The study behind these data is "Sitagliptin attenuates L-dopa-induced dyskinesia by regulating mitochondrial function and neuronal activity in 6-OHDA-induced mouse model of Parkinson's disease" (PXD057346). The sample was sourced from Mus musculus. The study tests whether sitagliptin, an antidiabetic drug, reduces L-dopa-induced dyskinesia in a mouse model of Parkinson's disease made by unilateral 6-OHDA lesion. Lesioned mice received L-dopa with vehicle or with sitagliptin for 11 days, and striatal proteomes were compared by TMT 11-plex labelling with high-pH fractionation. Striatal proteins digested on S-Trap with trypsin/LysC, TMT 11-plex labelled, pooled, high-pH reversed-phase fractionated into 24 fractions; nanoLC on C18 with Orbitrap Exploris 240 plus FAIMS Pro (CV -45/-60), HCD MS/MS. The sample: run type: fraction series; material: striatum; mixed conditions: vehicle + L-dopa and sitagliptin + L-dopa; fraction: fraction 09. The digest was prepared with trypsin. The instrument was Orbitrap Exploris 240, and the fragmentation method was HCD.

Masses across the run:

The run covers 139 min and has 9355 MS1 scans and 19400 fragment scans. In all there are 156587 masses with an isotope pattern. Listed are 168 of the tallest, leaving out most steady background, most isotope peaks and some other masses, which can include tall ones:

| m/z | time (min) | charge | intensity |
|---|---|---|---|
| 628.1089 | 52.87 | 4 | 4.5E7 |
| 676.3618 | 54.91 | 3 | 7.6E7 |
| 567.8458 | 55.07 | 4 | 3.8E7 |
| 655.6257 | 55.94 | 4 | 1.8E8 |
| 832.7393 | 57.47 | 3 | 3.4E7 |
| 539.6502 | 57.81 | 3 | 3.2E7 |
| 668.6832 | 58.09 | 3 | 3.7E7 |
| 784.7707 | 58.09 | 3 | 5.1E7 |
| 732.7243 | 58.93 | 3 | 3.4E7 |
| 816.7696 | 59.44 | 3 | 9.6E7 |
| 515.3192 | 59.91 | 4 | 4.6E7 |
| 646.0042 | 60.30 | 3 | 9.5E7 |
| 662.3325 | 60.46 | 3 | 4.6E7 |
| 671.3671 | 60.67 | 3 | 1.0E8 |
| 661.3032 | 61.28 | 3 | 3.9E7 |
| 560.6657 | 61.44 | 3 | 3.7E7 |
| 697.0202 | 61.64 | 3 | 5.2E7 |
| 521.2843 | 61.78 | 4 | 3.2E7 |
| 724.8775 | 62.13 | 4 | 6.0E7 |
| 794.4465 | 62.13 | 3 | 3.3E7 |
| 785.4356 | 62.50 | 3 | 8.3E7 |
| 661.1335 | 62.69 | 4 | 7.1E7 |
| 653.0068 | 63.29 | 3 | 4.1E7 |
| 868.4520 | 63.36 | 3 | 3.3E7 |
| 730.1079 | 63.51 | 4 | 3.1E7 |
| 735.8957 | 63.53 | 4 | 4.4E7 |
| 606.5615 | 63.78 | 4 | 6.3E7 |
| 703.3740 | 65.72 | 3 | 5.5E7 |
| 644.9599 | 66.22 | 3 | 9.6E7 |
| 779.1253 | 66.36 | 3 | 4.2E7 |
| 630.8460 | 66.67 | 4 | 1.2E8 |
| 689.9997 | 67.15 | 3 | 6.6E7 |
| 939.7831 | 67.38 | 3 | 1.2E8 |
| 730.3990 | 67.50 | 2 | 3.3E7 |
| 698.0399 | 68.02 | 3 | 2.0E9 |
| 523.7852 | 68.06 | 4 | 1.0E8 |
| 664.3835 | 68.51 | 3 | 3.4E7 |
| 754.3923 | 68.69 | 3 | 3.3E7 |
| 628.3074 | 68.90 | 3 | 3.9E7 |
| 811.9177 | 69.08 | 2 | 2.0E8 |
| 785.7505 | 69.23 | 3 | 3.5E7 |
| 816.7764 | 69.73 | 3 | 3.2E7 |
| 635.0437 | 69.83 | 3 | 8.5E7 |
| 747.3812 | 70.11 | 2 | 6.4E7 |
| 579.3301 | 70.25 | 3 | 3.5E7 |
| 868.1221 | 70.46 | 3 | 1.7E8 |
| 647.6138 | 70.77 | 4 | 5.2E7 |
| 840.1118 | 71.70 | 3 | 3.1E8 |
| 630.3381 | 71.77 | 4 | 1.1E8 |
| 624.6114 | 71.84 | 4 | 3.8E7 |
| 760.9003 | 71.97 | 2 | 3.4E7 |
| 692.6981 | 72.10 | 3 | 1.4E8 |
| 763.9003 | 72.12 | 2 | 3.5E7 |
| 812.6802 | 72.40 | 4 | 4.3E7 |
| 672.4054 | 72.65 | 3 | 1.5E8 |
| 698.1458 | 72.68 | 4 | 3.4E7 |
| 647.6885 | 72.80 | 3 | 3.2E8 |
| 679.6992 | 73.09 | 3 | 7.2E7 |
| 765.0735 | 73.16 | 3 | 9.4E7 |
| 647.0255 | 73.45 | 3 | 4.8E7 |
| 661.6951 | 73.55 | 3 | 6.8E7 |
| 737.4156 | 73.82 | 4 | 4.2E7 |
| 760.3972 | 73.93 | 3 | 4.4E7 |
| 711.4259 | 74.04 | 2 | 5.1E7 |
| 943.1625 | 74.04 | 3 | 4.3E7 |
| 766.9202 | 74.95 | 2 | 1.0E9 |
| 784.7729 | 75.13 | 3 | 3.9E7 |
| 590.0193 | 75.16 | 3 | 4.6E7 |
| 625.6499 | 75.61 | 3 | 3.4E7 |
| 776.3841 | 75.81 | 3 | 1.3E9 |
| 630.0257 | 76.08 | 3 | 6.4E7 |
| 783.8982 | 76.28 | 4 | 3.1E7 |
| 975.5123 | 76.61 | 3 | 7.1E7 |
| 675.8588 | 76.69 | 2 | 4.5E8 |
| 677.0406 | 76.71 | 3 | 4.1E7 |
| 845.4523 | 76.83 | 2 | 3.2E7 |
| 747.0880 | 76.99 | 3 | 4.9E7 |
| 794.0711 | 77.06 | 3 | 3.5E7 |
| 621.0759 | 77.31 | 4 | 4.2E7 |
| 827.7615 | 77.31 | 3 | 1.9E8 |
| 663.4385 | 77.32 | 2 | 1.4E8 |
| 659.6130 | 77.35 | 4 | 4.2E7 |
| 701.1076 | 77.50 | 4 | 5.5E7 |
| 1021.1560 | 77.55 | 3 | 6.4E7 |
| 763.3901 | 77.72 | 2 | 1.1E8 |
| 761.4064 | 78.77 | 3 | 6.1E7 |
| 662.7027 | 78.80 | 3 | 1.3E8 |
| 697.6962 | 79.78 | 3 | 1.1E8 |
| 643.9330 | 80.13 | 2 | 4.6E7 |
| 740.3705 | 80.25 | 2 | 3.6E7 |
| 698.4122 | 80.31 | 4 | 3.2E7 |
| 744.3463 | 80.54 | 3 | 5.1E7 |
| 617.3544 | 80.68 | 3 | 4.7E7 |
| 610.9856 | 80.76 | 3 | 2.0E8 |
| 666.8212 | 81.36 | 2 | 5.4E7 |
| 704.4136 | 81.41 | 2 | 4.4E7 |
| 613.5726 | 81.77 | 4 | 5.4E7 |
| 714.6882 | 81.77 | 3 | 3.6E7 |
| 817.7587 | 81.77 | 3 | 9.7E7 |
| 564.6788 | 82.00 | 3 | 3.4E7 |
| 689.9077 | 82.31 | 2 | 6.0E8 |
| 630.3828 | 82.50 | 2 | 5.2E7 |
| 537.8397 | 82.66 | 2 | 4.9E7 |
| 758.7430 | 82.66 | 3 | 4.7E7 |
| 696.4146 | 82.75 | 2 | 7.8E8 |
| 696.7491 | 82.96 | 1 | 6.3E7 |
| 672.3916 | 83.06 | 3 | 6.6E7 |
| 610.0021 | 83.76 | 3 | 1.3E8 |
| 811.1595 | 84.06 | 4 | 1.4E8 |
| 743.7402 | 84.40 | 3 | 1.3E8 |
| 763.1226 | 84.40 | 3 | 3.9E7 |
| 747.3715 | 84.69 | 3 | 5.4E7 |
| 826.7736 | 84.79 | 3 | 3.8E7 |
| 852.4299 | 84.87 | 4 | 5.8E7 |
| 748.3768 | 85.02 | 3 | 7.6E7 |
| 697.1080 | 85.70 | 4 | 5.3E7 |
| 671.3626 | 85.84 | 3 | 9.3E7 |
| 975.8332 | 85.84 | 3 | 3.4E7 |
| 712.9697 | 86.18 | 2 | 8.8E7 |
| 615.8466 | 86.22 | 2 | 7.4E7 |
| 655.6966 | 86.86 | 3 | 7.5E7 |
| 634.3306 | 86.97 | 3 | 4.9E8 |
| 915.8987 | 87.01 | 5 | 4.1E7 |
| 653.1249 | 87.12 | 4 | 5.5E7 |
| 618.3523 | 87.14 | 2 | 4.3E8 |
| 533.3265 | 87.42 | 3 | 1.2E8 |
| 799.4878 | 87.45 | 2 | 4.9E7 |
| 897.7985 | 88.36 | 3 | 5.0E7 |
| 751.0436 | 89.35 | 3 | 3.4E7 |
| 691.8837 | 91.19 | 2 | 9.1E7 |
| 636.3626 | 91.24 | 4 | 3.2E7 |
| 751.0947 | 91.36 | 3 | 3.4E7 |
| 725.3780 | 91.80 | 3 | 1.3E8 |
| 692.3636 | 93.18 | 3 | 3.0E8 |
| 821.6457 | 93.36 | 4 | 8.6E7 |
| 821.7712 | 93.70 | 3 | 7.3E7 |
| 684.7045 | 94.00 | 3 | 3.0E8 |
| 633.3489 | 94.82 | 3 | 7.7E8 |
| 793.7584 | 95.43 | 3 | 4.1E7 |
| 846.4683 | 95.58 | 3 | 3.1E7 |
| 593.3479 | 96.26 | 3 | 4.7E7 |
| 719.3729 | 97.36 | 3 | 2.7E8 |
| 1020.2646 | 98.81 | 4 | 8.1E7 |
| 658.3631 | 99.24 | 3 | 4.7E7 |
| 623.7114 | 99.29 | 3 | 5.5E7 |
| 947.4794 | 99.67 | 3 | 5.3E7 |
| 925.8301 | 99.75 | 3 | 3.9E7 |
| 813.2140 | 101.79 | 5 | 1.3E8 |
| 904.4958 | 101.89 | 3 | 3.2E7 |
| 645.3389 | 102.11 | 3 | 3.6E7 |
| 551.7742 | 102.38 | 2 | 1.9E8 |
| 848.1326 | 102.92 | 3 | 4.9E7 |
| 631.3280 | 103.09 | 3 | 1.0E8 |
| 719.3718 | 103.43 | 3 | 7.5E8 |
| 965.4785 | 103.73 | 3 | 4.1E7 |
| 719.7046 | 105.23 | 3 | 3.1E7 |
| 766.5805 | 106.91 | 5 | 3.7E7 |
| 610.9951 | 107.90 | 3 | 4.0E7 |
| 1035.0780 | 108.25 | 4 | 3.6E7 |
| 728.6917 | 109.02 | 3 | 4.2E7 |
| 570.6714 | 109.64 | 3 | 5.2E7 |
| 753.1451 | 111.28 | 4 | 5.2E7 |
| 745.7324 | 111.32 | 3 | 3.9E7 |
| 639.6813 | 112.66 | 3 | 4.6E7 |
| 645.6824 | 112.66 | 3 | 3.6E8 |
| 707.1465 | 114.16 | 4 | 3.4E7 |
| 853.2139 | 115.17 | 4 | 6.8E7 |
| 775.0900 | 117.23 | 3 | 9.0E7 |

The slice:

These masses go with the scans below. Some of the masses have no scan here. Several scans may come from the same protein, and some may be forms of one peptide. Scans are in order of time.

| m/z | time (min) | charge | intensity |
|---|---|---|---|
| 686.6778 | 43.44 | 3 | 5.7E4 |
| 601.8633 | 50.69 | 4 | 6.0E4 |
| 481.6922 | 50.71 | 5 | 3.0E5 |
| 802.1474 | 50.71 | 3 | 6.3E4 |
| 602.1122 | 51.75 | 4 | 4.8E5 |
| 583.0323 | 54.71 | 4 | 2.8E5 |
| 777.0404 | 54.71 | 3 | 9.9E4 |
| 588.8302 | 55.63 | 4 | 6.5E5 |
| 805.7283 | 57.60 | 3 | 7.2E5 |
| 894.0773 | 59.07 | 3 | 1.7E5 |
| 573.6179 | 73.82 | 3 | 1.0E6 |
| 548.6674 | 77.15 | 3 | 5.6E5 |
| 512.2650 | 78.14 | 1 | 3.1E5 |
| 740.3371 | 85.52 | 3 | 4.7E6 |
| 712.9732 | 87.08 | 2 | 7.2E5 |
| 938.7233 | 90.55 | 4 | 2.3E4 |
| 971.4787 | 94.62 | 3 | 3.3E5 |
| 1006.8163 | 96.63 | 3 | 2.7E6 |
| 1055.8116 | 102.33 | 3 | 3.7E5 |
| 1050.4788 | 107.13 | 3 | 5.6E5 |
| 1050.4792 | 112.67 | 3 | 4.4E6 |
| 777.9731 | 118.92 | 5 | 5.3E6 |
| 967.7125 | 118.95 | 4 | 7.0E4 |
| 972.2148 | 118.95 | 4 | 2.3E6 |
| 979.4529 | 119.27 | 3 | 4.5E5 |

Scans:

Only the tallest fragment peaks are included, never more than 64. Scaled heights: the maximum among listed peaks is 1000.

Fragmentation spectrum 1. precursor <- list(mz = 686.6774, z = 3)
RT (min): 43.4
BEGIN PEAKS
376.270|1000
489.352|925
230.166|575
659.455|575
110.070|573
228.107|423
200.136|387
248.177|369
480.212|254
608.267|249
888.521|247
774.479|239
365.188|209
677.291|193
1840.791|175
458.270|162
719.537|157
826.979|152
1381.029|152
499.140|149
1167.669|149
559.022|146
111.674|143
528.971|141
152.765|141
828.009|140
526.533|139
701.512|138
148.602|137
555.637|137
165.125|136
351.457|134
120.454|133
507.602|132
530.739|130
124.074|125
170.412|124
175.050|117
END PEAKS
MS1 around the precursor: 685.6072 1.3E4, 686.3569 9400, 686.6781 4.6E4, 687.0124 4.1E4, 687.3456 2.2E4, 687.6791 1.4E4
Matched peaks: [(376.270, "y1 +K[TMT6plex]"), (489.352, "y2 +L"), (659.455, "y4 +GL"), (774.479, "y5 +D"), (888.521, "y6 +N"), (365.188, "b3 +NIH"), (480.212, "b4 +D"), (608.267, "b5 +Q"), (677.291, "b6-H2O"), (200.136, "a2"), (110.070, "imm(H)"), (230.166, "whole tag")]
Best candidate: NIHDQSM[Oxidation]TNINDGLLK[TMT6plex]
Assignment confidence: confident, 99%
Source protein: Inter-alpha-trypsin inhibitor heavy chain H3 (Itih3, Q61704)

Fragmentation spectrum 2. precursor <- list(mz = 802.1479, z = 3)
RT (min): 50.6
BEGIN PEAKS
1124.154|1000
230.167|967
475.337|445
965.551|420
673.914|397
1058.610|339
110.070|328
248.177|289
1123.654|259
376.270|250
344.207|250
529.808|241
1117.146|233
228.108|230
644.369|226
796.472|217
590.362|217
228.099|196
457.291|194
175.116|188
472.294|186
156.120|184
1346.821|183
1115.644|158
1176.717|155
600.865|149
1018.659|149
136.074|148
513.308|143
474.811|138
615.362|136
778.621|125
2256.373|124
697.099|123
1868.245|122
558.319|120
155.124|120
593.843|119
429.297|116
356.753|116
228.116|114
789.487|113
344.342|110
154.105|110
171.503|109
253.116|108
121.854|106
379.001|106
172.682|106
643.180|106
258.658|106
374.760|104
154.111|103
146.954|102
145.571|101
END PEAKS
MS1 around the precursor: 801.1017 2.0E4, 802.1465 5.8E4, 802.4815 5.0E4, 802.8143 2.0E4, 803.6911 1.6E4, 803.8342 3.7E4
Matched peaks: [(376.270, "y1 +K[TMT6plex]"), (475.337, "y2 +V"), (590.362, "y3 +D"), (1018.659, "y5 +AK[TMT6plex]"), (1176.717, "y7 +SA"), (1346.821, "y9 +GI"), (673.914, "y9²⁺"), (344.207, "b1 +[TMT6plex]-N"), (457.291, "b2 +L"), (472.294, "b4²⁺ +K[TMT6plex]E"), (1058.610, "b5 +D"), (529.808, "b5²⁺"), (558.319, "b6²⁺ +G"), (965.551, "b12²⁺"), (429.297, "a2"), (796.472, "p-NH3³⁺"), (230.167, "whole tag")]
Best candidate: [TMT6plex]-NLK[TMT6plex]EDGISAAK[TMT6plex]DVK[TMT6plex]
Assignment confidence: confident, 99%
Source protein: Guanine nucleotide-binding protein G(o) subunit alpha (Gnao1, P18872)

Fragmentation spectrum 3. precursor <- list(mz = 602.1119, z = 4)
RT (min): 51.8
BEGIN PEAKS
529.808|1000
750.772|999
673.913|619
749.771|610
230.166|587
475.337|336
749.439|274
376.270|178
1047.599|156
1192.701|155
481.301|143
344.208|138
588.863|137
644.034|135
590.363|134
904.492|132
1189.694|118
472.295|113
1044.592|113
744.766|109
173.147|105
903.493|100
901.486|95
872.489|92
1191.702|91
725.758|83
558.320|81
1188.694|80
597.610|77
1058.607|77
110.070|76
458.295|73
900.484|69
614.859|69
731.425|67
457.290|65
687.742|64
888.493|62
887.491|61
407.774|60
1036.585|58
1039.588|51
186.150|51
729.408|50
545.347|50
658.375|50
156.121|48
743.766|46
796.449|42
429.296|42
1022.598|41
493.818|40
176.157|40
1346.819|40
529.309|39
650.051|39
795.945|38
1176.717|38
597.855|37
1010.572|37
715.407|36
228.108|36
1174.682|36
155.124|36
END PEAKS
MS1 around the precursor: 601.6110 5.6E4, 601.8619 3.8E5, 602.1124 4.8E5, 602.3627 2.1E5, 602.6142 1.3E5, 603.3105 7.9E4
Matched peaks: [(376.270, "y1 +K[TMT6plex]"), (475.337, "y2 +V"), (590.363, "y3 +D"), (545.347, "y6²⁺ +AAK[TMT6plex]"), (1176.717, "y7 +S"), (588.863, "y7²⁺"), (1346.819, "y9 +GI"), (673.913, "y9²⁺"), (731.425, "y10²⁺ +D"), (795.945, "y11²⁺ +E"), (650.051, "y12³⁺ +K[TMT6plex]"), (687.742, "y13³⁺ +L"), (344.208, "b1 +[TMT6plex]-N"), (457.290, "b2 +L"), (407.774, "b3²⁺ +K[TMT6plex]"), (472.295, "b4²⁺ +E"), (1058.607, "b5 +D"), (529.808, "b5²⁺"), (558.320, "b6²⁺ +G"), (614.859, "b7²⁺ +I"), (658.375, "b8²⁺ +S"), (729.408, "b10²⁺ +AA"), (644.034, "b12³⁺ +K[TMT6plex]D"), (1022.598, "y13-NH3²⁺"), (429.296, "a2"), (597.610, "p-NH3⁴⁺"), (715.407, "int. LK[TMT6plex]ED"), (230.166, "whole tag"), (597.855, "p-NH3⁴⁺ iso1"), (796.449, "y11²⁺ iso1")]
Best candidate: [TMT6plex]-NLK[TMT6plex]EDGISAAK[TMT6plex]DVK[TMT6plex] at M+1
Assignment confidence: confident, 99%
Source protein: Guanine nucleotide-binding protein G(o) subunit alpha (Gnao1, P18872)

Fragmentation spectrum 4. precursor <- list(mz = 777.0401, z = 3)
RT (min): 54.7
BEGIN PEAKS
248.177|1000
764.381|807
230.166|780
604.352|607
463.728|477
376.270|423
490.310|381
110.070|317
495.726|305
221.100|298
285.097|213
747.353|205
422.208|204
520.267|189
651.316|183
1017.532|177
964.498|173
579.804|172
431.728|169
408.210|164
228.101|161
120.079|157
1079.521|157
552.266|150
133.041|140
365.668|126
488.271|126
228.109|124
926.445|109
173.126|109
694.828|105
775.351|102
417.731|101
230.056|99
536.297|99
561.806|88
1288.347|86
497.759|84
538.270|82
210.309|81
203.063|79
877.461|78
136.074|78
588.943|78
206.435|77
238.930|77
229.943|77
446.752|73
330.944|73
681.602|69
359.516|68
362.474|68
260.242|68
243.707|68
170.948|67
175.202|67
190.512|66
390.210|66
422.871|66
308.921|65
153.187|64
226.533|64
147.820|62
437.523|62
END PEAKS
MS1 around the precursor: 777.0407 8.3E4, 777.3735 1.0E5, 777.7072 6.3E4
Matched peaks: [(376.270, "y1 +K[TMT6plex]"), (490.310, "y2 +N"), (604.352, "y3 +N"), (764.381, "y4 +C[Carbamidomethyl]"), (877.461, "y5 +I"), (964.498, "y6 +S"), (1079.521, "y7 +D"), (365.668, "b4²⁺"), (422.208, "b5²⁺ +L"), (495.726, "b6²⁺ +M[Oxidation]"), (552.266, "b7²⁺ +L"), (747.353, "y4-NH3"), (926.445, "b6-CH4SO"), (110.070, "imm(H)"), (120.079, "imm(F)"), (133.041, "imm(C(cam))"), (230.166, "whole tag")]
Best candidate: [TMT6plex]-M[Oxidation]HESLM[Oxidation]LFDSIC[Carbamidomethyl]NNK[TMT6plex]
Assignment confidence: confident, 99%
Source protein: Guanine nucleotide-binding protein G(o) subunit alpha (Gnao1, P18872)

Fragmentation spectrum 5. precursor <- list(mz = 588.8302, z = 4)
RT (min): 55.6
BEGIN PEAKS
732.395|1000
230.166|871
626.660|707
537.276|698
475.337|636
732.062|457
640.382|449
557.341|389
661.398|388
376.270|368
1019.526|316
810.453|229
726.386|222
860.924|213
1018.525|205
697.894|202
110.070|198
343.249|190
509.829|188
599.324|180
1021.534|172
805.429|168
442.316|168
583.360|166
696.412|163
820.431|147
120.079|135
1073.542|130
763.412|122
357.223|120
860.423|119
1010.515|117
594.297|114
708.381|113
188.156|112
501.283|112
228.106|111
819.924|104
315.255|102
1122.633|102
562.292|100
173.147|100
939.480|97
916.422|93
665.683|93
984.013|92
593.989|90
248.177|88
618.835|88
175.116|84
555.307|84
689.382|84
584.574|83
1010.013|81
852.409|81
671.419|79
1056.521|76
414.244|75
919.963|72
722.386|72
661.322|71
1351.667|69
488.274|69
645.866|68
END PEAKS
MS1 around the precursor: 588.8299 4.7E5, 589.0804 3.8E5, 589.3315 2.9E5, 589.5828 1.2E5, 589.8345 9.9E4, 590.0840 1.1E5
Matched peaks: [(376.270, "y1 +K[TMT6plex]"), (475.337, "y2 +V"), (661.398, "y4 +AD"), (509.829, "y5²⁺ +K[TMT6plex]"), (583.360, "y6²⁺ +F"), (640.382, "y7²⁺ +N"), (697.894, "y8²⁺ +D"), (763.412, "y9²⁺ +M"), (820.431, "y10²⁺ +N"), (599.324, "y11³⁺ +R"), (343.249, "b1 +[TMT6plex]-L"), (442.316, "b2 +V"), (557.341, "b3 +D"), (357.223, "b4²⁺ +R"), (414.244, "b5²⁺ +N"), (1073.542, "b7 +MD"), (537.276, "b7²⁺"), (594.297, "b8²⁺ +N"), (939.480, "b12²⁺"), (626.660, "b12³⁺"), (689.382, "y8-NH3²⁺"), (696.412, "b4-NH3"), (810.453, "b5-NH3"), (1056.521, "b7-NH3"), (315.255, "a1"), (584.574, "p-NH3⁴⁺"), (120.079, "imm(F)"), (230.166, "whole tag")]
Best candidate: [TMT6plex]-LVDRNMDNFK[TMT6plex]ADVK[TMT6plex]
Assignment confidence: confident, 99%
Source protein: Inter-alpha-trypsin inhibitor heavy chain H3 (Itih3, Q61704)

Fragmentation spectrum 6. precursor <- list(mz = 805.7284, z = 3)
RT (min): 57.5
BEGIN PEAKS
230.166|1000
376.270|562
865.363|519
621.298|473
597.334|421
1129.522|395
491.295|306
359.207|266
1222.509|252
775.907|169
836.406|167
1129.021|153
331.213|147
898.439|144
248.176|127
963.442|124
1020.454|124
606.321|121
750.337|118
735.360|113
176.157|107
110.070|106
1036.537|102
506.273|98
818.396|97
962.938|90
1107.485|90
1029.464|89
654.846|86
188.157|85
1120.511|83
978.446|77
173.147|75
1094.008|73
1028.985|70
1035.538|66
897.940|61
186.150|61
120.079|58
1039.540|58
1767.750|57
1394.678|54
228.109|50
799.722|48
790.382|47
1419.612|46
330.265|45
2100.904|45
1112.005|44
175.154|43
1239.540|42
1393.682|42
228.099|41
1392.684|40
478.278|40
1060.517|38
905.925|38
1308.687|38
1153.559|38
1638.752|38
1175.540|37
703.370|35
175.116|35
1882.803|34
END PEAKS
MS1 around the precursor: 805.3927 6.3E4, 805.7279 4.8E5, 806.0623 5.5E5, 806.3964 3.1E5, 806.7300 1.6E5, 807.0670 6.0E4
Matched peaks: [(376.270, "y1 +K[TMT6plex]"), (491.295, "y2 +D"), (606.321, "y3 +N[Deamidated]"), (735.360, "y4 +E"), (836.406, "y5 +T"), (597.334, "y6²⁺ +K[TMT6plex]"), (1308.687, "y7 +D"), (654.846, "y7²⁺"), (775.907, "y9²⁺ +LE"), (897.940, "y11²⁺ +ED"), (1028.985, "y13²⁺ +FD"), (359.207, "b1 +[TMT6plex]-E"), (506.273, "b2 +F"), (621.298, "b3 +D"), (750.337, "b4 +E"), (865.363, "b5 +D"), (978.446, "b6 +L"), (1107.485, "b7 +E"), (1222.509, "b8 +D"), (790.382, "b9²⁺ +K[TMT6plex]"), (962.938, "b12²⁺ +TEN[Deamidated]"), (1020.454, "b13²⁺ +D"), (818.396, "y5-H2O"), (331.213, "a1"), (478.278, "a2"), (799.722, "p-H2O³⁺"), (703.370, "int. EDK[TMT6plex]T"), (120.079, "imm(F)"), (230.166, "whole tag"), (963.442, "b12²⁺ iso1")]
Best candidate: [TMT6plex]-EFDEDLEDK[TMT6plex]TEN[Deamidated]DK[TMT6plex]
Assignment confidence: confident, 99%
Source protein: Neuronal-specific septin-3 (Septin3, Q9Z1S5)

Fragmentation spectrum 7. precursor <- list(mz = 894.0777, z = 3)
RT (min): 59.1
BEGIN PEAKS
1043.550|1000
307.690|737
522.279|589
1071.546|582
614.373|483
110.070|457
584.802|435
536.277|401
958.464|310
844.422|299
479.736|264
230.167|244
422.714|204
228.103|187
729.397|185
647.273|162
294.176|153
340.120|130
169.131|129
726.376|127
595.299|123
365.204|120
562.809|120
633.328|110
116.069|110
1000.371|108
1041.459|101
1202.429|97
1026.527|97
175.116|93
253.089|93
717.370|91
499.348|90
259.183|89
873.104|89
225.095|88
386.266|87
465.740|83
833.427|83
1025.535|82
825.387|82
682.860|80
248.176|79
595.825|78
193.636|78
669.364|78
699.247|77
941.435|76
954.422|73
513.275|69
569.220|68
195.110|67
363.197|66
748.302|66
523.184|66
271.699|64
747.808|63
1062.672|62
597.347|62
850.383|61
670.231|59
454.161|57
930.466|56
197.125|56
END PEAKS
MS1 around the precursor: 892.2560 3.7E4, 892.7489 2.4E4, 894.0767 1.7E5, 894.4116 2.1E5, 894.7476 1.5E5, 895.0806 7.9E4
Matched peaks: [(116.069, "y1 +P"), (569.220, "y5"), (386.266, "b1 +[TMT6plex]-R"), (193.636, "b1²⁺"), (499.348, "b2 +L"), (614.373, "b3 +N[Deamidated]"), (307.690, "b3²⁺"), (729.397, "b4 +D"), (365.204, "b4²⁺"), (844.422, "b5 +N[Deamidated]"), (422.714, "b5²⁺"), (958.464, "b7 +GG"), (479.736, "b7²⁺"), (1071.546, "b8 +L"), (536.277, "b8²⁺"), (584.802, "b9²⁺ +P"), (633.328, "b10²⁺ +P"), (682.860, "b11²⁺ +V"), (726.376, "b12²⁺ +S"), (833.427, "b14²⁺ +VD"), (747.808, "y14-H2O²⁺"), (748.302, "y14-NH3²⁺"), (597.347, "b3-NH3"), (941.435, "b7-NH3"), (717.370, "b12-H2O²⁺"), (930.466, "a7"), (1043.550, "a8"), (169.131, "int. PV-CO"), (195.110, "int. PP"), (197.125, "int. PV"), (225.095, "int. SH"), (253.089, "int. HD"), (294.176, "int. PPV"), (340.120, "int. SHD"), (454.161, "int. HDSN"), (595.299, "int. PPVSVD"), (110.070, "imm(H)"), (230.167, "whole tag")]
Best candidate: [TMT6plex]-RLN[Deamidated]DN[Deamidated]GGLPPVSVDTEESHDSNP
Assignment confidence: confident, 99%
Source protein: Neuronal-specific septin-3 (Septin3, Q9Z1S5)

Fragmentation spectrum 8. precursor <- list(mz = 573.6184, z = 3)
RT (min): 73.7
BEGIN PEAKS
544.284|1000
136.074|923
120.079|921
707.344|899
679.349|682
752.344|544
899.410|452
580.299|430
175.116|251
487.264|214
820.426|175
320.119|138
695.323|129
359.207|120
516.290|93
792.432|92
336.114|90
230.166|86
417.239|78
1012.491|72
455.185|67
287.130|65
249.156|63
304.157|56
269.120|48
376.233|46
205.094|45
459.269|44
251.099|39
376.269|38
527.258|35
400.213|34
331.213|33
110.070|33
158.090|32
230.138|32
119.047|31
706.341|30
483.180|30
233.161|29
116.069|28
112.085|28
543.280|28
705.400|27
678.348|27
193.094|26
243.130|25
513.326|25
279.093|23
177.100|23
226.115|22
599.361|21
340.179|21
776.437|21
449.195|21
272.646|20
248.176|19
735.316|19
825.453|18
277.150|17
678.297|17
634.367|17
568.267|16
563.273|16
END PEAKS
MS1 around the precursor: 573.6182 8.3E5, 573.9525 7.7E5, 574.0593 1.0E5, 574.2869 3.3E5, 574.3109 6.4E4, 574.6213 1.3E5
Matched peaks: [(175.116, "y1 +R"), (304.157, "y2 +E"), (417.239, "y3 +I"), (580.299, "y4 +Y"), (695.323, "y5 +D"), (752.344, "y6 +G"), (899.410, "y7 +F"), (1012.491, "y8 +I"), (359.207, "b1 +[TMT6plex]-E"), (487.264, "b2 +Q"), (544.284, "b3 +G"), (707.344, "b4 +Y"), (820.426, "b5 +I"), (158.090, "y1-NH3"), (287.130, "y2-NH3"), (400.213, "y3-NH3"), (563.273, "y4-NH3"), (678.297, "y5-NH3"), (735.316, "y6-NH3"), (527.258, "b3-NH3"), (331.213, "a1"), (459.269, "a2"), (516.290, "a3"), (679.349, "a4"), (792.432, "a5"), (177.100, "int. FG-CO"), (205.094, "int. FG"), (243.130, "int. IE"), (249.156, "int. YI-CO"), (251.099, "int. DY-CO"), (277.150, "int. YI"), (279.093, "int. DY"), (320.119, "int. FGD"), (336.114, "int. GDY"), (449.195, "int. GDYI"), (483.180, "int. FGDY"), (112.085, "imm(R-NH3)"), (120.079, "imm(F)"), (136.074, "imm(Y)"), (230.166, "whole tag")]
Best candidate: [TMT6plex]-EQGYIFGDYIER
Assignment confidence: confident, 99%
Source protein: Inter-alpha-trypsin inhibitor heavy chain H3 (Itih3, Q61704)

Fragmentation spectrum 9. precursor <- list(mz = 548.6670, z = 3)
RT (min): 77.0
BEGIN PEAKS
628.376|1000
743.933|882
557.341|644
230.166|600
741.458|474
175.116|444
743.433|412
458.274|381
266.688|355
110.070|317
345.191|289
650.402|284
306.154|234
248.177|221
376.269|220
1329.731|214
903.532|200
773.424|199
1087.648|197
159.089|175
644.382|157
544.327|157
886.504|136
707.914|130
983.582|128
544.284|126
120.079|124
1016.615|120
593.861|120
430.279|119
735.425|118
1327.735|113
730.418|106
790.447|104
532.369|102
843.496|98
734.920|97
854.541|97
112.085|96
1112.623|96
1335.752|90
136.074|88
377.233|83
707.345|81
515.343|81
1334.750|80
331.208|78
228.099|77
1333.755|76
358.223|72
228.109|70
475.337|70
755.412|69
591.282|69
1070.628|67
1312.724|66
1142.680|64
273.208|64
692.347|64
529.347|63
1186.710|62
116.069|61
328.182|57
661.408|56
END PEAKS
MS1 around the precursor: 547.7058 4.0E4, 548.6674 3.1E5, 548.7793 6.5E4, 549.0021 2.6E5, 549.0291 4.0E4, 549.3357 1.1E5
Matched peaks: [(175.116, "y1 +R"), (532.369, "y2 +K[TMT6plex]"), (266.688, "y2²⁺"), (661.408, "y3 +E"), (331.208, "y3²⁺"), (790.447, "y4 +E"), (903.532, "y5 +L"), (1016.615, "y6 +I"), (1087.648, "y7 +A"), (544.327, "y7²⁺"), (1186.710, "y8 +V"), (593.861, "y8²⁺"), (650.402, "y9²⁺ +L"), (345.191, "b1 +[TMT6plex]-D"), (458.274, "b2 +L"), (557.341, "b3 +V"), (628.376, "b4 +A"), (741.458, "b5 +I"), (854.541, "b6 +L"), (983.582, "b7 +E"), (1112.623, "b8 +E"), (515.343, "y2-NH3"), (644.382, "y3-NH3"), (773.424, "y4-NH3"), (886.504, "y5-NH3"), (1070.628, "y7-NH3"), (430.279, "a2"), (529.347, "a3"), (112.085, "imm(R-NH3)"), (230.166, "whole tag")]
Best candidate: [TMT6plex]-DLVAILEEK[TMT6plex]R
Assignment confidence: confident, 99%
Source protein: Pleckstrin homology domain containing, family G (with RhoGef domain) member 1 (Plekhg1, A0A5F8MPP0)

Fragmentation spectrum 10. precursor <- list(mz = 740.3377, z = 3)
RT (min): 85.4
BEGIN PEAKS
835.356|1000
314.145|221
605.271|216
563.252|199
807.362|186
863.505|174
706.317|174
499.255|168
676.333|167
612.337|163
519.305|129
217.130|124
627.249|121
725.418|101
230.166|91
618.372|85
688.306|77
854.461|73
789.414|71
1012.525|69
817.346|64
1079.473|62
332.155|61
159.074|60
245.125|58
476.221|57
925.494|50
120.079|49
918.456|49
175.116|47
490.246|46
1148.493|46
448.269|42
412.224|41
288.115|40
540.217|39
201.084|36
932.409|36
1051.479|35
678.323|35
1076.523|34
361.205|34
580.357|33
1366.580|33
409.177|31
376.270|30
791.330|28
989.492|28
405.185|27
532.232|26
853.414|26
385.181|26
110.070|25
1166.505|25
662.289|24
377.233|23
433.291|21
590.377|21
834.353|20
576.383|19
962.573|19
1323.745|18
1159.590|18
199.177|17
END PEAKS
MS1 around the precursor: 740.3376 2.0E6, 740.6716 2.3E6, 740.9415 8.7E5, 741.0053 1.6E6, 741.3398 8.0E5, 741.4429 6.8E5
Matched peaks: [(175.116, "y1 +R"), (540.217, "y4 +AM[Oxidation]M[Oxidation]"), (627.249, "y5 +S"), (853.414, "y7 +LL"), (361.205, "b1 +[TMT6plex]-M"), (490.246, "b2 +E"), (605.271, "b3 +D"), (706.317, "b4 +T"), (835.356, "b5 +E"), (932.409, "b6 +P"), (1079.473, "b7 +F"), (1166.505, "b8 +S"), (1366.580, "b10 +AE"), (405.185, "y3-CH4SO"), (476.221, "y4-CH4SO"), (563.252, "y5-CH4SO"), (676.333, "y6-CH4SO"), (789.414, "y7-CH4SO"), (918.456, "y8-CH4SO"), (989.492, "y9-CH4SO"), (1076.523, "y10-CH4SO"), (688.306, "b4-H2O"), (817.346, "b5-H2O"), (1148.493, "b8-H2O"), (678.323, "a4"), (807.362, "a5"), (1051.479, "a7"), (159.074, "int. SA"), (201.084, "int. AE"), (217.130, "int. PF-CO"), (245.125, "int. PF"), (288.115, "int. SAE"), (314.145, "int. PFS-H2O"), (332.155, "int. PFS"), (532.232, "int. PFSAE"), (120.079, "imm(F)"), (230.166, "whole tag")]
Best candidate: [TMT6plex]-MEDTEPFSAELLSAM[Oxidation]M[Oxidation]R
Assignment confidence: confident, 99%
Source protein: Guanine nucleotide-binding protein G(o) subunit alpha (Gnao1, P18872)
Probable co-eluting peptide: [TMT6plex]-FAAVPSVFGK[TMT6plex], charge 2, m/z 740.94; its peaks: y1 376.270, y2 433.291, b2 448.269, b3 519.305, y3 580.357, b4 618.372, y6 863.505, y7 962.573

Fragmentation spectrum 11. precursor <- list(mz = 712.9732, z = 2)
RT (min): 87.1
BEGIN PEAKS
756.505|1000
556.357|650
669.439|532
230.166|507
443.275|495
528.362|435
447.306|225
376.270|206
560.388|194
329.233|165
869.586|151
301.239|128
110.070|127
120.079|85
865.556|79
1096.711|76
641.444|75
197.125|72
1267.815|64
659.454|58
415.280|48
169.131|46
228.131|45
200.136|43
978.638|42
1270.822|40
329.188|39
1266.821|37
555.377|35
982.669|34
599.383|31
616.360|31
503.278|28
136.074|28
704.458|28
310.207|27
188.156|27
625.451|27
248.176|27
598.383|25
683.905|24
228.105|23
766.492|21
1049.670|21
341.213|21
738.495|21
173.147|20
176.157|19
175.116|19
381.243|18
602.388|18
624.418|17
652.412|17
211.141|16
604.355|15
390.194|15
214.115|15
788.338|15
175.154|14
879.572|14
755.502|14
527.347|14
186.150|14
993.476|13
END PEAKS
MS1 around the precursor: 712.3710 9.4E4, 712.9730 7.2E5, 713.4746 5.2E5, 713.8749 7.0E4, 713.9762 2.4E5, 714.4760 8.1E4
Matched peaks: [(376.270, "y1 +K[TMT6plex]"), (447.306, "y2 +A"), (560.388, "y3 +I"), (659.454, "y4 +V"), (756.505, "y5 +P"), (869.586, "y6 +I"), (982.669, "y7 +I"), (1096.711, "y8 +N"), (329.233, "b1 +[TMT6plex]-V"), (443.275, "b2 +N"), (556.357, "b3 +I"), (669.439, "b4 +I"), (766.492, "b5 +P"), (865.556, "b6 +V"), (978.638, "b7 +I"), (1049.670, "b8 +A"), (641.444, "y4-H2O"), (652.412, "b4-NH3"), (301.239, "a1"), (415.280, "a2"), (528.362, "a3"), (738.495, "a5"), (704.458, "p-NH3²⁺"), (169.131, "int. PV-CO"), (197.125, "int. PV"), (200.136, "int. NI-CO"), (211.141, "int. IP"), (228.131, "int. NI"), (310.207, "int. IPV"), (341.213, "int. NII"), (381.243, "int. PVIA"), (230.166, "whole tag")]
Best candidate: [TMT6plex]-VNIIPVIAK[TMT6plex]
Assignment confidence: confident, 99%
Source protein: Neuronal-specific septin-3 (Septin3, Q9Z1S5) (or a close relative)

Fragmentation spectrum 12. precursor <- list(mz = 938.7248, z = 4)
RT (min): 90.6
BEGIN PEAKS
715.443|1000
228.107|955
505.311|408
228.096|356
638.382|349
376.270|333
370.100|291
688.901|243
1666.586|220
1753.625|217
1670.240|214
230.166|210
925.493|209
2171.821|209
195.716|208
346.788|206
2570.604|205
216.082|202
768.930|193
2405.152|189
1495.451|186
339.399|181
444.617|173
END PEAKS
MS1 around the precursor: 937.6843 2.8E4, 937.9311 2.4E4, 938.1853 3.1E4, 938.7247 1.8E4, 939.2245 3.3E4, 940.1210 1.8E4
Matched peaks: [(376.270, "y1 +K[TMT6plex]"), (505.311, "y2 +E"), (715.443, "y4 +PI"), (638.382, "b7²⁺"), (688.901, "b8²⁺ +T"), (925.493, "b13²⁺"), (230.166, "whole tag")]
Best candidate: [TMT6plex]-M[Oxidation]K[TMT6plex]LTVIDTPGFGDQINNENC[Carbamidomethyl]WEPIEK[TMT6plex]
Assignment confidence: tentative, 60%
Source protein: Neuronal-specific septin-3 (Septin3, Q9Z1S5), if the peptide is right

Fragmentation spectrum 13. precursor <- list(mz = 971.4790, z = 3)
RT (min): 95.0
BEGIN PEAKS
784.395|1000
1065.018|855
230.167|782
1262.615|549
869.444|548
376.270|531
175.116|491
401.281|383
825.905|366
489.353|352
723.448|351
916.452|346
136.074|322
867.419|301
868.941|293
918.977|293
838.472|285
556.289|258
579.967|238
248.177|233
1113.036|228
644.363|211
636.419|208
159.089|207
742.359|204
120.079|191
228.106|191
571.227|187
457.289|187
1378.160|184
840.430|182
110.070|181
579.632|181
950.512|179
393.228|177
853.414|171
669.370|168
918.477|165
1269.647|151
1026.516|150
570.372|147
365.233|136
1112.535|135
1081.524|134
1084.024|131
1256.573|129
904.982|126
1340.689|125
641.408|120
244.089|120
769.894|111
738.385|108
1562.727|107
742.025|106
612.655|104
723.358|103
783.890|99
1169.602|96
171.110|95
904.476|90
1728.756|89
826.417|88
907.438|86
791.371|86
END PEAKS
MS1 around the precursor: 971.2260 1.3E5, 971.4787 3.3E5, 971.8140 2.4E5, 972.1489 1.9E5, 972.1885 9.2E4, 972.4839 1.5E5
Matched peaks: [(175.116, "y1 +R"), (401.281, "y3 +IL"), (644.363, "y5 +QD"), (1262.615, "y10"), (1562.727, "y14"), (916.452, "y16²⁺ +RI"), (1065.018, "y19²⁺ +S[Dehydrated]LD"), (393.228, "b1 +[TMT6plex]-Y"), (556.289, "b2 +Y"), (669.370, "b3 +L"), (784.395, "b4 +D"), (853.414, "b5 +S[Dehydrated]"), (1081.524, "b7 +LD"), (825.905, "b13²⁺"), (907.438, "b14²⁺ +Y"), (1256.573, "b20²⁺"), (365.233, "a1"), (244.089, "int. AGD"), (571.227, "int. PTEQD"), (136.074, "imm(Y)"), (230.167, "whole tag")]
Best candidate: [TMT6plex]-YYLDS[Dehydrated]LDRIGAGDYQPTEQDILR
Assignment confidence: leaning, 70%
Not ruled out: [TMT6plex]-YYLDSLD[Dehydrated]RIGAGDYQPTEQDILR - doubtful, 20%
Localization is not certain.
Source protein: Guanine nucleotide-binding protein G(o) subunit alpha (Gnao1, P18872)

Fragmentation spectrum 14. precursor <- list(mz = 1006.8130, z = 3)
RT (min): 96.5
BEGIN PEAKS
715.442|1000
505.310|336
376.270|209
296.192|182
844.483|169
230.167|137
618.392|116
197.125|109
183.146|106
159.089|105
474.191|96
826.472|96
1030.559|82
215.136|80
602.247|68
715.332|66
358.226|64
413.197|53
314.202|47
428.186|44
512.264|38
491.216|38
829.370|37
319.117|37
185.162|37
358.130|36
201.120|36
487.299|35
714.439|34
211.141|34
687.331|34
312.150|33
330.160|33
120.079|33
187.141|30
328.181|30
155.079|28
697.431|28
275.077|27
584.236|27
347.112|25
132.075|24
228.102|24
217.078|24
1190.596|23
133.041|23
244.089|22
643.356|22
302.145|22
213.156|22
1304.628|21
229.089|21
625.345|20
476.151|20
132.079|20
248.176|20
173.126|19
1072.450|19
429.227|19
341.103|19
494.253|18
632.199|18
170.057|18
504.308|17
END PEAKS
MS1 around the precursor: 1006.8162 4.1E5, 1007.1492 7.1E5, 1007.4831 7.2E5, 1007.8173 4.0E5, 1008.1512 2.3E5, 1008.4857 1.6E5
Matched peaks: [(376.270, "y1 +K[TMT6plex]"), (505.310, "y2 +E"), (618.392, "y3 +I"), (715.442, "y4 +P"), (358.226, "y4²⁺"), (844.483, "y5 +E"), (1030.559, "y6 +W"), (1190.596, "y7 +C[Carbamidomethyl]"), (1304.628, "y8 +N"), (215.136, "b2 +LT"), (314.202, "b3 +V"), (643.356, "b6 +IDT"), (487.299, "y2-H2O"), (697.431, "y4-H2O"), (826.472, "y5-H2O"), (197.125, "b2-H2O"), (296.192, "b3-H2O"), (625.345, "b6-H2O"), (187.141, "a2"), (155.079, "int. PG"), (173.126, "int. TV-CO"), (183.146, "int. PI-CO"), (185.162, "int. VI-CO"), (201.120, "int. TV"), (211.141, "int. PI"), (213.156, "int. VI"), (217.078, "int. DT"), (229.089, "int. NN"), (244.089, "int. DQ"), (275.077, "int. NC[Carbamidomethyl]"), (302.145, "int. PGF"), (312.150, "int. IDT-H2O"), (319.117, "int. C[Carbamidomethyl]W-CO"), (328.181, "int. VID"), (330.160, "int. IDT"), (347.112, "int. C[Carbamidomethyl]W"), (358.130, "int. NNE"), (429.227, "int. TVID"), (474.191, "int. PGFGD"), (476.151, "int. C[Carbamidomethyl]WE"), (602.247, "int. PGFGDQ"), (120.079, "imm(F)"), (133.041, "imm(C(cam))"), (159.089, "imm(W)"), (230.167, "whole tag")]
Best candidate: LTVIDTPGFGDQINNENC[Carbamidomethyl]WEPIEK[TMT6plex]
Assignment confidence: fairly confident, 90%
Source protein: Neuronal-specific septin-3 (Septin3, Q9Z1S5)

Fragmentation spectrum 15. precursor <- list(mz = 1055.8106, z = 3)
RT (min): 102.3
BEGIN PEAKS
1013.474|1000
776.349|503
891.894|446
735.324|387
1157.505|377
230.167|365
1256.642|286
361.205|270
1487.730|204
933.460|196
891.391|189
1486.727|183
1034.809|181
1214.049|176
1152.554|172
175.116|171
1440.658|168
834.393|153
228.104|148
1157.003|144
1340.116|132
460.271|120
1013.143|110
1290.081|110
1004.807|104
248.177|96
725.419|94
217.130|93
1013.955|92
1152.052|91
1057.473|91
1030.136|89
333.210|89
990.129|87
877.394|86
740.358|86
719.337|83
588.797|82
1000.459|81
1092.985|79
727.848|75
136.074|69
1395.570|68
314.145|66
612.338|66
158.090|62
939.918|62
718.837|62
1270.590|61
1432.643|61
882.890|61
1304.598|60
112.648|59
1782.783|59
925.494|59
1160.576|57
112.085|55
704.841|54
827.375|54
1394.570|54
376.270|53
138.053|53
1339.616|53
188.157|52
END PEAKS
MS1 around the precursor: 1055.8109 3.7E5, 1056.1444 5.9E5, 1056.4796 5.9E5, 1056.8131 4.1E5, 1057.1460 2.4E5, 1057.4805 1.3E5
Matched peaks: [(175.116, "y1 +R"), (361.205, "b1 +[TMT6plex]-M"), (460.271, "b2 +V"), (735.324, "b4 +C[Carbamidomethyl]D"), (834.393, "b5 +V"), (933.460, "b6 +V"), (588.797, "b8²⁺ +SR"), (718.837, "b10²⁺ +ME"), (776.349, "b11²⁺ +D"), (891.391, "b13²⁺ +TE"), (939.918, "b14²⁺ +P"), (1157.003, "b18²⁺"), (158.090, "y1-NH3"), (1157.505, "y20-H2O²⁺"), (1304.598, "b21-H2O²⁺"), (1340.116, "b22-H2O²⁺"), (333.210, "a1"), (112.085, "imm(R-NH3)"), (230.167, "whole tag"), (719.337, "b10²⁺ iso1")]
Best candidate: [TMT6plex]-MVC[Carbamidomethyl]DVVSRMEDTEPFSAELLSAM[Oxidation]M[Oxidation]R
Assignment confidence: confident, 99%
Source protein: Guanine nucleotide-binding protein G(o) subunit alpha (Gnao1, P18872)

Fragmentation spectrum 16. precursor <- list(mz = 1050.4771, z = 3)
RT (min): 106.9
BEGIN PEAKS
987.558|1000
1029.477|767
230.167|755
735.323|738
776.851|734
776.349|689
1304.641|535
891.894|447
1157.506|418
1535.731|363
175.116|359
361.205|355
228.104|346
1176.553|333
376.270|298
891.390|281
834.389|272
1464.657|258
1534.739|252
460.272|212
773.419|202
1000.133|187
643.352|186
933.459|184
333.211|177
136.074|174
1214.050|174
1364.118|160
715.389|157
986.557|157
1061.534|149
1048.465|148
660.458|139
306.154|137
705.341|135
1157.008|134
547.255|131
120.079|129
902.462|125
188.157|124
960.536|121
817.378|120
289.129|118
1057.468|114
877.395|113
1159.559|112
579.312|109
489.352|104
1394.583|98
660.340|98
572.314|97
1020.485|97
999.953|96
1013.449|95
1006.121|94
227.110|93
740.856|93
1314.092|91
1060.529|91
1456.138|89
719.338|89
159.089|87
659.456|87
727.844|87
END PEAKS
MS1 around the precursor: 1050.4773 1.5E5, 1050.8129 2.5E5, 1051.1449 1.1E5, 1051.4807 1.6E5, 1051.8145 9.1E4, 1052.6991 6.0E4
Compared with scan 15, the neutral mass is about 16.00 Da lighter. Shared peaks include that scan's b2, b4, b5, b6, b11²⁺, b13²⁺, b18²⁺ and y1.
Matched peaks: [(175.116, "y1 +R"), (306.154, "y2 +M"), (361.205, "b1 +[TMT6plex]-M"), (460.272, "b2 +V"), (735.323, "b4 +C[Carbamidomethyl]D"), (834.389, "b5 +V"), (933.459, "b6 +V"), (1020.485, "b7 +S"), (776.349, "b11²⁺"), (891.390, "b13²⁺ +TE"), (1013.449, "b15²⁺ +PF"), (1157.008, "b18²⁺ +SAE"), (289.129, "y2-NH3"), (547.255, "y5-CH4SO"), (660.340, "y6-CH4SO"), (773.419, "y7-CH4SO"), (902.462, "y8-CH4SO"), (1060.529, "y10-CH4SO"), (1304.641, "y12-CH4SO"), (1534.739, "y14-CH4SO"), (1159.559, "b8-NH3"), (1048.465, "b16-NH3²⁺"), (333.211, "a1"), (120.079, "imm(F)"), (230.167, "whole tag"), (776.851, "b11²⁺ iso1"), (891.894, "b13²⁺ iso1"), (1535.731, "y14-CH4SO iso1")]
Best candidate: [TMT6plex]-MVC[Carbamidomethyl]DVVSRMEDTEPFSAELLSAM[Oxidation]MR
Assignment confidence: fairly confident, 85%
Source protein: Guanine nucleotide-binding protein G(o) subunit alpha (Gnao1, P18872)

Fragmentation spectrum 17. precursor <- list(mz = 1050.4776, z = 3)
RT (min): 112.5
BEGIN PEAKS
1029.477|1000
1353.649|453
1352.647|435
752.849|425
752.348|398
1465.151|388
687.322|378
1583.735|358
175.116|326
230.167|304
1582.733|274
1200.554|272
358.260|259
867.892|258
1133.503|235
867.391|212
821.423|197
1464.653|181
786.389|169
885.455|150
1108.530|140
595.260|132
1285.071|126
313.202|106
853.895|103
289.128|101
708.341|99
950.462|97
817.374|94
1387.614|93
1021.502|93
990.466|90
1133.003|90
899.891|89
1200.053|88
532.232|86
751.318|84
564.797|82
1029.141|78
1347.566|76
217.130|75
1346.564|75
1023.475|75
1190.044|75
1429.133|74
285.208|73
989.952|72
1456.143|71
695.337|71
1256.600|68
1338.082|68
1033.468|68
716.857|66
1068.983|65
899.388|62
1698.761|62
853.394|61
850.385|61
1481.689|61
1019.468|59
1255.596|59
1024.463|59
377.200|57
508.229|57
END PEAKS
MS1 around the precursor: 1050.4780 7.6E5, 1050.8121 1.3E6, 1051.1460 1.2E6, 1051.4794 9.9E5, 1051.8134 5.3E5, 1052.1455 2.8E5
Matched peaks: [(175.116, "y1 +R"), (508.229, "y4 +AMM"), (595.260, "y5 +S"), (708.341, "y6 +L"), (821.423, "y7 +L"), (950.462, "y8 +E"), (1021.502, "y9 +A"), (1108.530, "y10 +S"), (1255.596, "y11 +F"), (1352.647, "y12 +P"), (1481.689, "y13 +E"), (1582.733, "y14 +T"), (1200.053, "y21²⁺"), (377.200, "b1 +[TMT6plex]-M[Oxidation]"), (751.318, "b4 +VC[Carbamidomethyl]D"), (850.385, "b5 +V"), (899.388, "b13²⁺"), (289.128, "y2-NH3"), (1464.653, "y13-NH3"), (687.322, "b4-CH4SO"), (786.389, "b5-CH4SO"), (885.455, "b6-CH4SO"), (1029.141, "p-CH4SO³⁺"), (532.232, "int. PFSAE"), (230.167, "whole tag"), (899.891, "b13²⁺ iso1"), (1256.600, "y11 iso1"), (1353.649, "y12 iso1"), (1583.735, "y14 iso1")]
Best candidate: [TMT6plex]-M[Oxidation]VC[Carbamidomethyl]DVVSRMEDTEPFSAELLSAMMR
Assignment confidence: confident, 99%
Source protein: Guanine nucleotide-binding protein G(o) subunit alpha (Gnao1, P18872)

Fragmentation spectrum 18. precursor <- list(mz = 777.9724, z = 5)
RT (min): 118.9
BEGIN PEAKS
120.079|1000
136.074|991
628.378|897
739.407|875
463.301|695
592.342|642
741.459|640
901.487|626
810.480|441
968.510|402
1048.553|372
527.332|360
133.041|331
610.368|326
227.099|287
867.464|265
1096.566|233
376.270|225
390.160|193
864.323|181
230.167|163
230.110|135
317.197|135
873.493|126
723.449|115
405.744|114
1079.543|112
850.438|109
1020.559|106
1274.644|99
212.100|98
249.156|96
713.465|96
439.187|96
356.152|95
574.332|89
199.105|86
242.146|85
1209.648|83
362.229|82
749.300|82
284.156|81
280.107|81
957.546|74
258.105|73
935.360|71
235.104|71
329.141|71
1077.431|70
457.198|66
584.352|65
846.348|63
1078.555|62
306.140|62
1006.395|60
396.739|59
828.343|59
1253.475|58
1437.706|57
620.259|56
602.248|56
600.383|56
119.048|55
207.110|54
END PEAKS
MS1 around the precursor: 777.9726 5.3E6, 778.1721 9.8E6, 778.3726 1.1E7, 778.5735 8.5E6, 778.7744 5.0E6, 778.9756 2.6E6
Matched peaks: [(376.270, "y1 +K[TMT6plex]"), (463.301, "y2 +S"), (592.342, "y3 +E"), (739.407, "y4 +F"), (867.464, "y5 +Q"), (968.510, "y6 +T"), (1096.566, "y7 +Q"), (1209.648, "y8 +I"), (317.197, "b1 +[TMT6plex]-S"), (527.332, "b3 +PL"), (628.378, "b4 +T"), (741.459, "b5 +I"), (901.487, "b6 +C[Carbamidomethyl]"), (1048.553, "b7 +F"), (1274.644, "b9 +PE"), (1437.706, "b10 +Y"), (574.332, "y3-H2O"), (850.438, "y5-NH3"), (1078.555, "y7-H2O"), (1079.543, "y7-NH3"), (610.368, "b4-H2O"), (723.449, "b5-H2O"), (600.383, "a4"), (713.465, "a5"), (873.493, "a6"), (1020.559, "a7"), (199.105, "int. PE-CO"), (207.110, "int. AY-CO"), (212.100, "int. QT-H2O"), (227.099, "int. PE"), (230.110, "int. QT"), (235.104, "int. AY"), (242.146, "int. IQ"), (258.105, "int. DAA"), (306.140, "int. AAY"), (329.141, "int. DAAA"), (356.152, "int. PGSN"), (390.160, "int. PEY"), (457.198, "int. PGSNT"), (620.259, "int. PGSNTY"), (120.079, "imm(F)"), (133.041, "imm(C(cam))"), (136.074, "imm(Y)"), (230.167, "whole tag")]
Best candidate: [TMT6plex]-SPLTIC[Carbamidomethyl]FPEYPGSNTYEDAAAYIQTQFESK[TMT6plex]
Assignment confidence: confident, 99%
Source protein: Guanine nucleotide-binding protein G(o) subunit alpha (Gnao1, P18872)

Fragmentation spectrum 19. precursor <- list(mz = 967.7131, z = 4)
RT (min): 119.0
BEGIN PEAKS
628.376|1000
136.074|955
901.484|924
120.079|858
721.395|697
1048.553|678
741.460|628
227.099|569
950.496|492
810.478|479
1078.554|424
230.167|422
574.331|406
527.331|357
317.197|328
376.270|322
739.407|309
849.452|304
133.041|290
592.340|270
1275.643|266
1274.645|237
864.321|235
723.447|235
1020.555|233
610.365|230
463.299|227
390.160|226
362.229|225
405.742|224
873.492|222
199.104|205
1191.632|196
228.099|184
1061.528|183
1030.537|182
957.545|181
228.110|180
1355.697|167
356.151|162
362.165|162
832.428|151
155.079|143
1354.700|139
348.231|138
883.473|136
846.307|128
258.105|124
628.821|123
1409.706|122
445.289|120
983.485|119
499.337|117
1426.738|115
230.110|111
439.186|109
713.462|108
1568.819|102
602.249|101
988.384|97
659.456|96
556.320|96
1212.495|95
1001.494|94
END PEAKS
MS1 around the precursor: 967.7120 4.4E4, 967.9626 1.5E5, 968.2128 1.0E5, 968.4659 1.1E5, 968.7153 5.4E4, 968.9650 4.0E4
Matched peaks: none
Best candidate: unassigned

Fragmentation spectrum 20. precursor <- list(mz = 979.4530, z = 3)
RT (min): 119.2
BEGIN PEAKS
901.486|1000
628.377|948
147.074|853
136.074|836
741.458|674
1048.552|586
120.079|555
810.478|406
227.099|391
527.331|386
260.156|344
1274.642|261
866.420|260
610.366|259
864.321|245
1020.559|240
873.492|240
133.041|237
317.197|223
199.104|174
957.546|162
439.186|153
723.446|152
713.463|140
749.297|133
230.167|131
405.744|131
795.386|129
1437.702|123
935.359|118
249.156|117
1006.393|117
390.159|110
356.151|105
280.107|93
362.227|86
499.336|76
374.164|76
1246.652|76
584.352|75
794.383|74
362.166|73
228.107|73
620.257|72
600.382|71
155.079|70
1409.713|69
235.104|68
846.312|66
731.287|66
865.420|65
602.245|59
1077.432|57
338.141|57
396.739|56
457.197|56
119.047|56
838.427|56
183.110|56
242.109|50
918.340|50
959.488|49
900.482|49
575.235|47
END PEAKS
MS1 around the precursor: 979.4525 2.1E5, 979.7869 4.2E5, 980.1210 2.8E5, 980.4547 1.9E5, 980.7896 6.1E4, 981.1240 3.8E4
Against scan 18, the neutral mass is about 949.49 Da lighter. Recurring here: that scan's b1, b3, b4, b5, b6, b7, b9 and b10. Shifted by that mass: scan 18's y7 to 147.074 (y1 here), y8 to 260.156 (y2 here).
Matched peaks: [(147.074, "y1 +Q"), (260.156, "y2 +I"), (317.197, "b1 +[TMT6plex]-S"), (527.331, "b3 +PL"), (628.377, "b4 +T"), (741.458, "b5 +I"), (901.486, "b6 +C[Carbamidomethyl]"), (1048.552, "b7 +F"), (1274.642, "b9 +PE"), (1437.702, "b10 +Y"), (610.366, "b4-H2O"), (723.446, "b5-H2O"), (499.336, "a3"), (600.382, "a4"), (713.463, "a5"), (873.492, "a6"), (1020.559, "a7"), (1246.652, "a9"), (1409.713, "a10"), (155.079, "int. PG"), (199.104, "int. PE-CO"), (227.099, "int. PE"), (235.104, "int. AY"), (242.109, "int. PGS"), (356.151, "int. PGSN"), (374.164, "int. FPE"), (390.159, "int. PEY"), (457.197, "int. PGSNT"), (620.257, "int. PGSNTY"), (120.079, "imm(F)"), (133.041, "imm(C(cam))"), (136.074, "imm(Y)"), (230.167, "whole tag")]
Best candidate: [TMT6plex]-SPLTIC[Carbamidomethyl]FPEYPGSNTYEDAAAYIQ
Assignment confidence: fairly confident, 90%
Source protein: Guanine nucleotide-binding protein G(o) subunit alpha (Gnao1, P18872)

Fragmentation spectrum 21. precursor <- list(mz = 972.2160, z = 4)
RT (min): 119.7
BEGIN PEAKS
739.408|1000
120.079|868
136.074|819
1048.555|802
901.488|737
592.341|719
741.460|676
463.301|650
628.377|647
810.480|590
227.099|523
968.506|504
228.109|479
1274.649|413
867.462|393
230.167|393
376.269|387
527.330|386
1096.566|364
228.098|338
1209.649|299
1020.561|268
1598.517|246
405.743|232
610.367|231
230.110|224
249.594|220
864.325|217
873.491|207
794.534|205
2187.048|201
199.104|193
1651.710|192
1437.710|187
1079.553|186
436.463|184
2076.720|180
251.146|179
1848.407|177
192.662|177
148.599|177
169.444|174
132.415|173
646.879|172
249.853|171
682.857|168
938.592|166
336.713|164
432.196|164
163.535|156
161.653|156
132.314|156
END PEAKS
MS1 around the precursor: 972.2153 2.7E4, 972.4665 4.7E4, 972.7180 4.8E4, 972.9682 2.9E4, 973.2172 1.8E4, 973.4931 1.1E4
Same neutral mass as scan 18, at another charge. The peaks in common include that scan's y1, y2, y3, y4, y5, y6, y7 and y8.
Matched peaks: [(376.269, "y1 +K[TMT6plex]"), (463.301, "y2 +S"), (592.341, "y3 +E"), (739.408, "y4 +F"), (867.462, "y5 +Q"), (968.506, "y6 +T"), (1096.566, "y7 +Q"), (1209.649, "y8 +I"), (527.330, "b3 +[TMT6plex]-SPL"), (628.377, "b4 +T"), (741.460, "b5 +I"), (901.488, "b6 +C[Carbamidomethyl]"), (1048.555, "b7 +F"), (1274.649, "b9 +PE"), (1437.710, "b10 +Y"), (610.367, "b4-H2O"), (873.491, "a6"), (1020.561, "a7"), (199.104, "int. PE-CO"), (227.099, "int. PE"), (230.110, "int. QT"), (120.079, "imm(F)"), (136.074, "imm(Y)"), (230.167, "whole tag")]
Best candidate: [TMT6plex]-SPLTIC[Carbamidomethyl]FPEYPGSNTYEDAAAYIQTQFESK[TMT6plex]
Assignment confidence: confident, 99%
Source protein: Guanine nucleotide-binding protein G(o) subunit alpha (Gnao1, P18872)

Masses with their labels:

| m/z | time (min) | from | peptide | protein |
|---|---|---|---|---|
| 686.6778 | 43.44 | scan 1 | NIHDQSM[Oxidation]TNINDGLLK[TMT6plex] | Itih3 |
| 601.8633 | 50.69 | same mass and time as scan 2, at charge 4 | [TMT6plex]-NLK[TMT6plex]EDGISAAK[TMT6plex]DVK[TMT6plex] | Gnao1 |
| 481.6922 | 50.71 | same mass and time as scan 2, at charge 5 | [TMT6plex]-NLK[TMT6plex]EDGISAAK[TMT6plex]DVK[TMT6plex] | Gnao1 |
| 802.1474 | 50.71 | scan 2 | [TMT6plex]-NLK[TMT6plex]EDGISAAK[TMT6plex]DVK[TMT6plex] | Gnao1 |
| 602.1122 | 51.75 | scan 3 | [TMT6plex]-NLK[TMT6plex]EDGISAAK[TMT6plex]DVK[TMT6plex] at M+1 | Gnao1 |
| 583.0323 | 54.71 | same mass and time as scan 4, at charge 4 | [TMT6plex]-M[Oxidation]HESLM[Oxidation]LFDSIC[Carbamidomethyl]NNK[TMT6plex] | Gnao1 |
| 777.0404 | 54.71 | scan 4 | [TMT6plex]-M[Oxidation]HESLM[Oxidation]LFDSIC[Carbamidomethyl]NNK[TMT6plex] | Gnao1 |
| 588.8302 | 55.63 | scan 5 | [TMT6plex]-LVDRNMDNFK[TMT6plex]ADVK[TMT6plex] | Itih3 |
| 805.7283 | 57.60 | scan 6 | [TMT6plex]-EFDEDLEDK[TMT6plex]TEN[Deamidated]DK[TMT6plex] | Septin3 |
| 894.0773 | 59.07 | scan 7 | [TMT6plex]-RLN[Deamidated]DN[Deamidated]GGLPPVSVDTEESHDSNP | Septin3 |
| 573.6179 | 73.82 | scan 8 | [TMT6plex]-EQGYIFGDYIER | Itih3 |
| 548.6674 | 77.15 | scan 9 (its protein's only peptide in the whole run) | [TMT6plex]-DLVAILEEK[TMT6plex]R | Plekhg1 (rests on one peptide) |
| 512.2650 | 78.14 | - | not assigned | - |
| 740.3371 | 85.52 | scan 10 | [TMT6plex]-MEDTEPFSAELLSAM[Oxidation]M[Oxidation]R | Gnao1 |
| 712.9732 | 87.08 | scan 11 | [TMT6plex]-VNIIPVIAK[TMT6plex] | Septin3 (or a close relative) |
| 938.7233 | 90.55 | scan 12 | [TMT6plex]-M[Oxidation]K[TMT6plex]LTVIDTPGFGDQINNENC[Carbamidomethyl]WEPIEK[TMT6plex] (uncertain) | Septin3, if the peptide is right |
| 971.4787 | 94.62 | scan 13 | [TMT6plex]-YYLDS[Dehydrated]LDRIGAGDYQPTEQDILR (site uncertain) | Gnao1 |
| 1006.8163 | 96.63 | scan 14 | LTVIDTPGFGDQINNENC[Carbamidomethyl]WEPIEK[TMT6plex] | Septin3 |
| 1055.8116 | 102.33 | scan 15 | [TMT6plex]-MVC[Carbamidomethyl]DVVSRMEDTEPFSAELLSAM[Oxidation]M[Oxidation]R | Gnao1 |
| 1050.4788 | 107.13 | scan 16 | [TMT6plex]-MVC[Carbamidomethyl]DVVSRMEDTEPFSAELLSAM[Oxidation]MR | Gnao1 |
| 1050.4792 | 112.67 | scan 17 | [TMT6plex]-M[Oxidation]VC[Carbamidomethyl]DVVSRMEDTEPFSAELLSAMMR | Gnao1 |
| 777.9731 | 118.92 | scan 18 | [TMT6plex]-SPLTIC[Carbamidomethyl]FPEYPGSNTYEDAAAYIQTQFESK[TMT6plex] | Gnao1 |
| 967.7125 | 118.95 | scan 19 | not assigned | - |
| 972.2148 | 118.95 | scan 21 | [TMT6plex]-SPLTIC[Carbamidomethyl]FPEYPGSNTYEDAAAYIQTQFESK[TMT6plex] | Gnao1 |
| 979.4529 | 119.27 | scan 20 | [TMT6plex]-SPLTIC[Carbamidomethyl]FPEYPGSNTYEDAAAYIQ | Gnao1 |

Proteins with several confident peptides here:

- Scans 1, 5 and 8: 3 peptides of Inter-alpha-trypsin inhibitor heavy chain H3 (Itih3, Q61704). These scans cover residues 353-368, 507-520 and 545-556 of its 889 residues.
- Scans 2, 3, 4, 10, 13, 15, 16, 17, 18, 20 and 21: 7 peptides of Guanine nucleotide-binding protein G(o) subunit alpha (Gnao1, P18872). These scans cover residues 22-35, 106-130, 155-177, 244-258 and 282-311 of its 354 residues.
- Scans 6, 7, 11 and 14: 4 peptides of Neuronal-specific septin-3 (Septin3, Q9Z1S5). These scans cover residues 121-144, 200-208, 240-253 and 328-350 of its 350 residues. 1 of the peptides could also come from a close relative. Scan 12 may belong here too.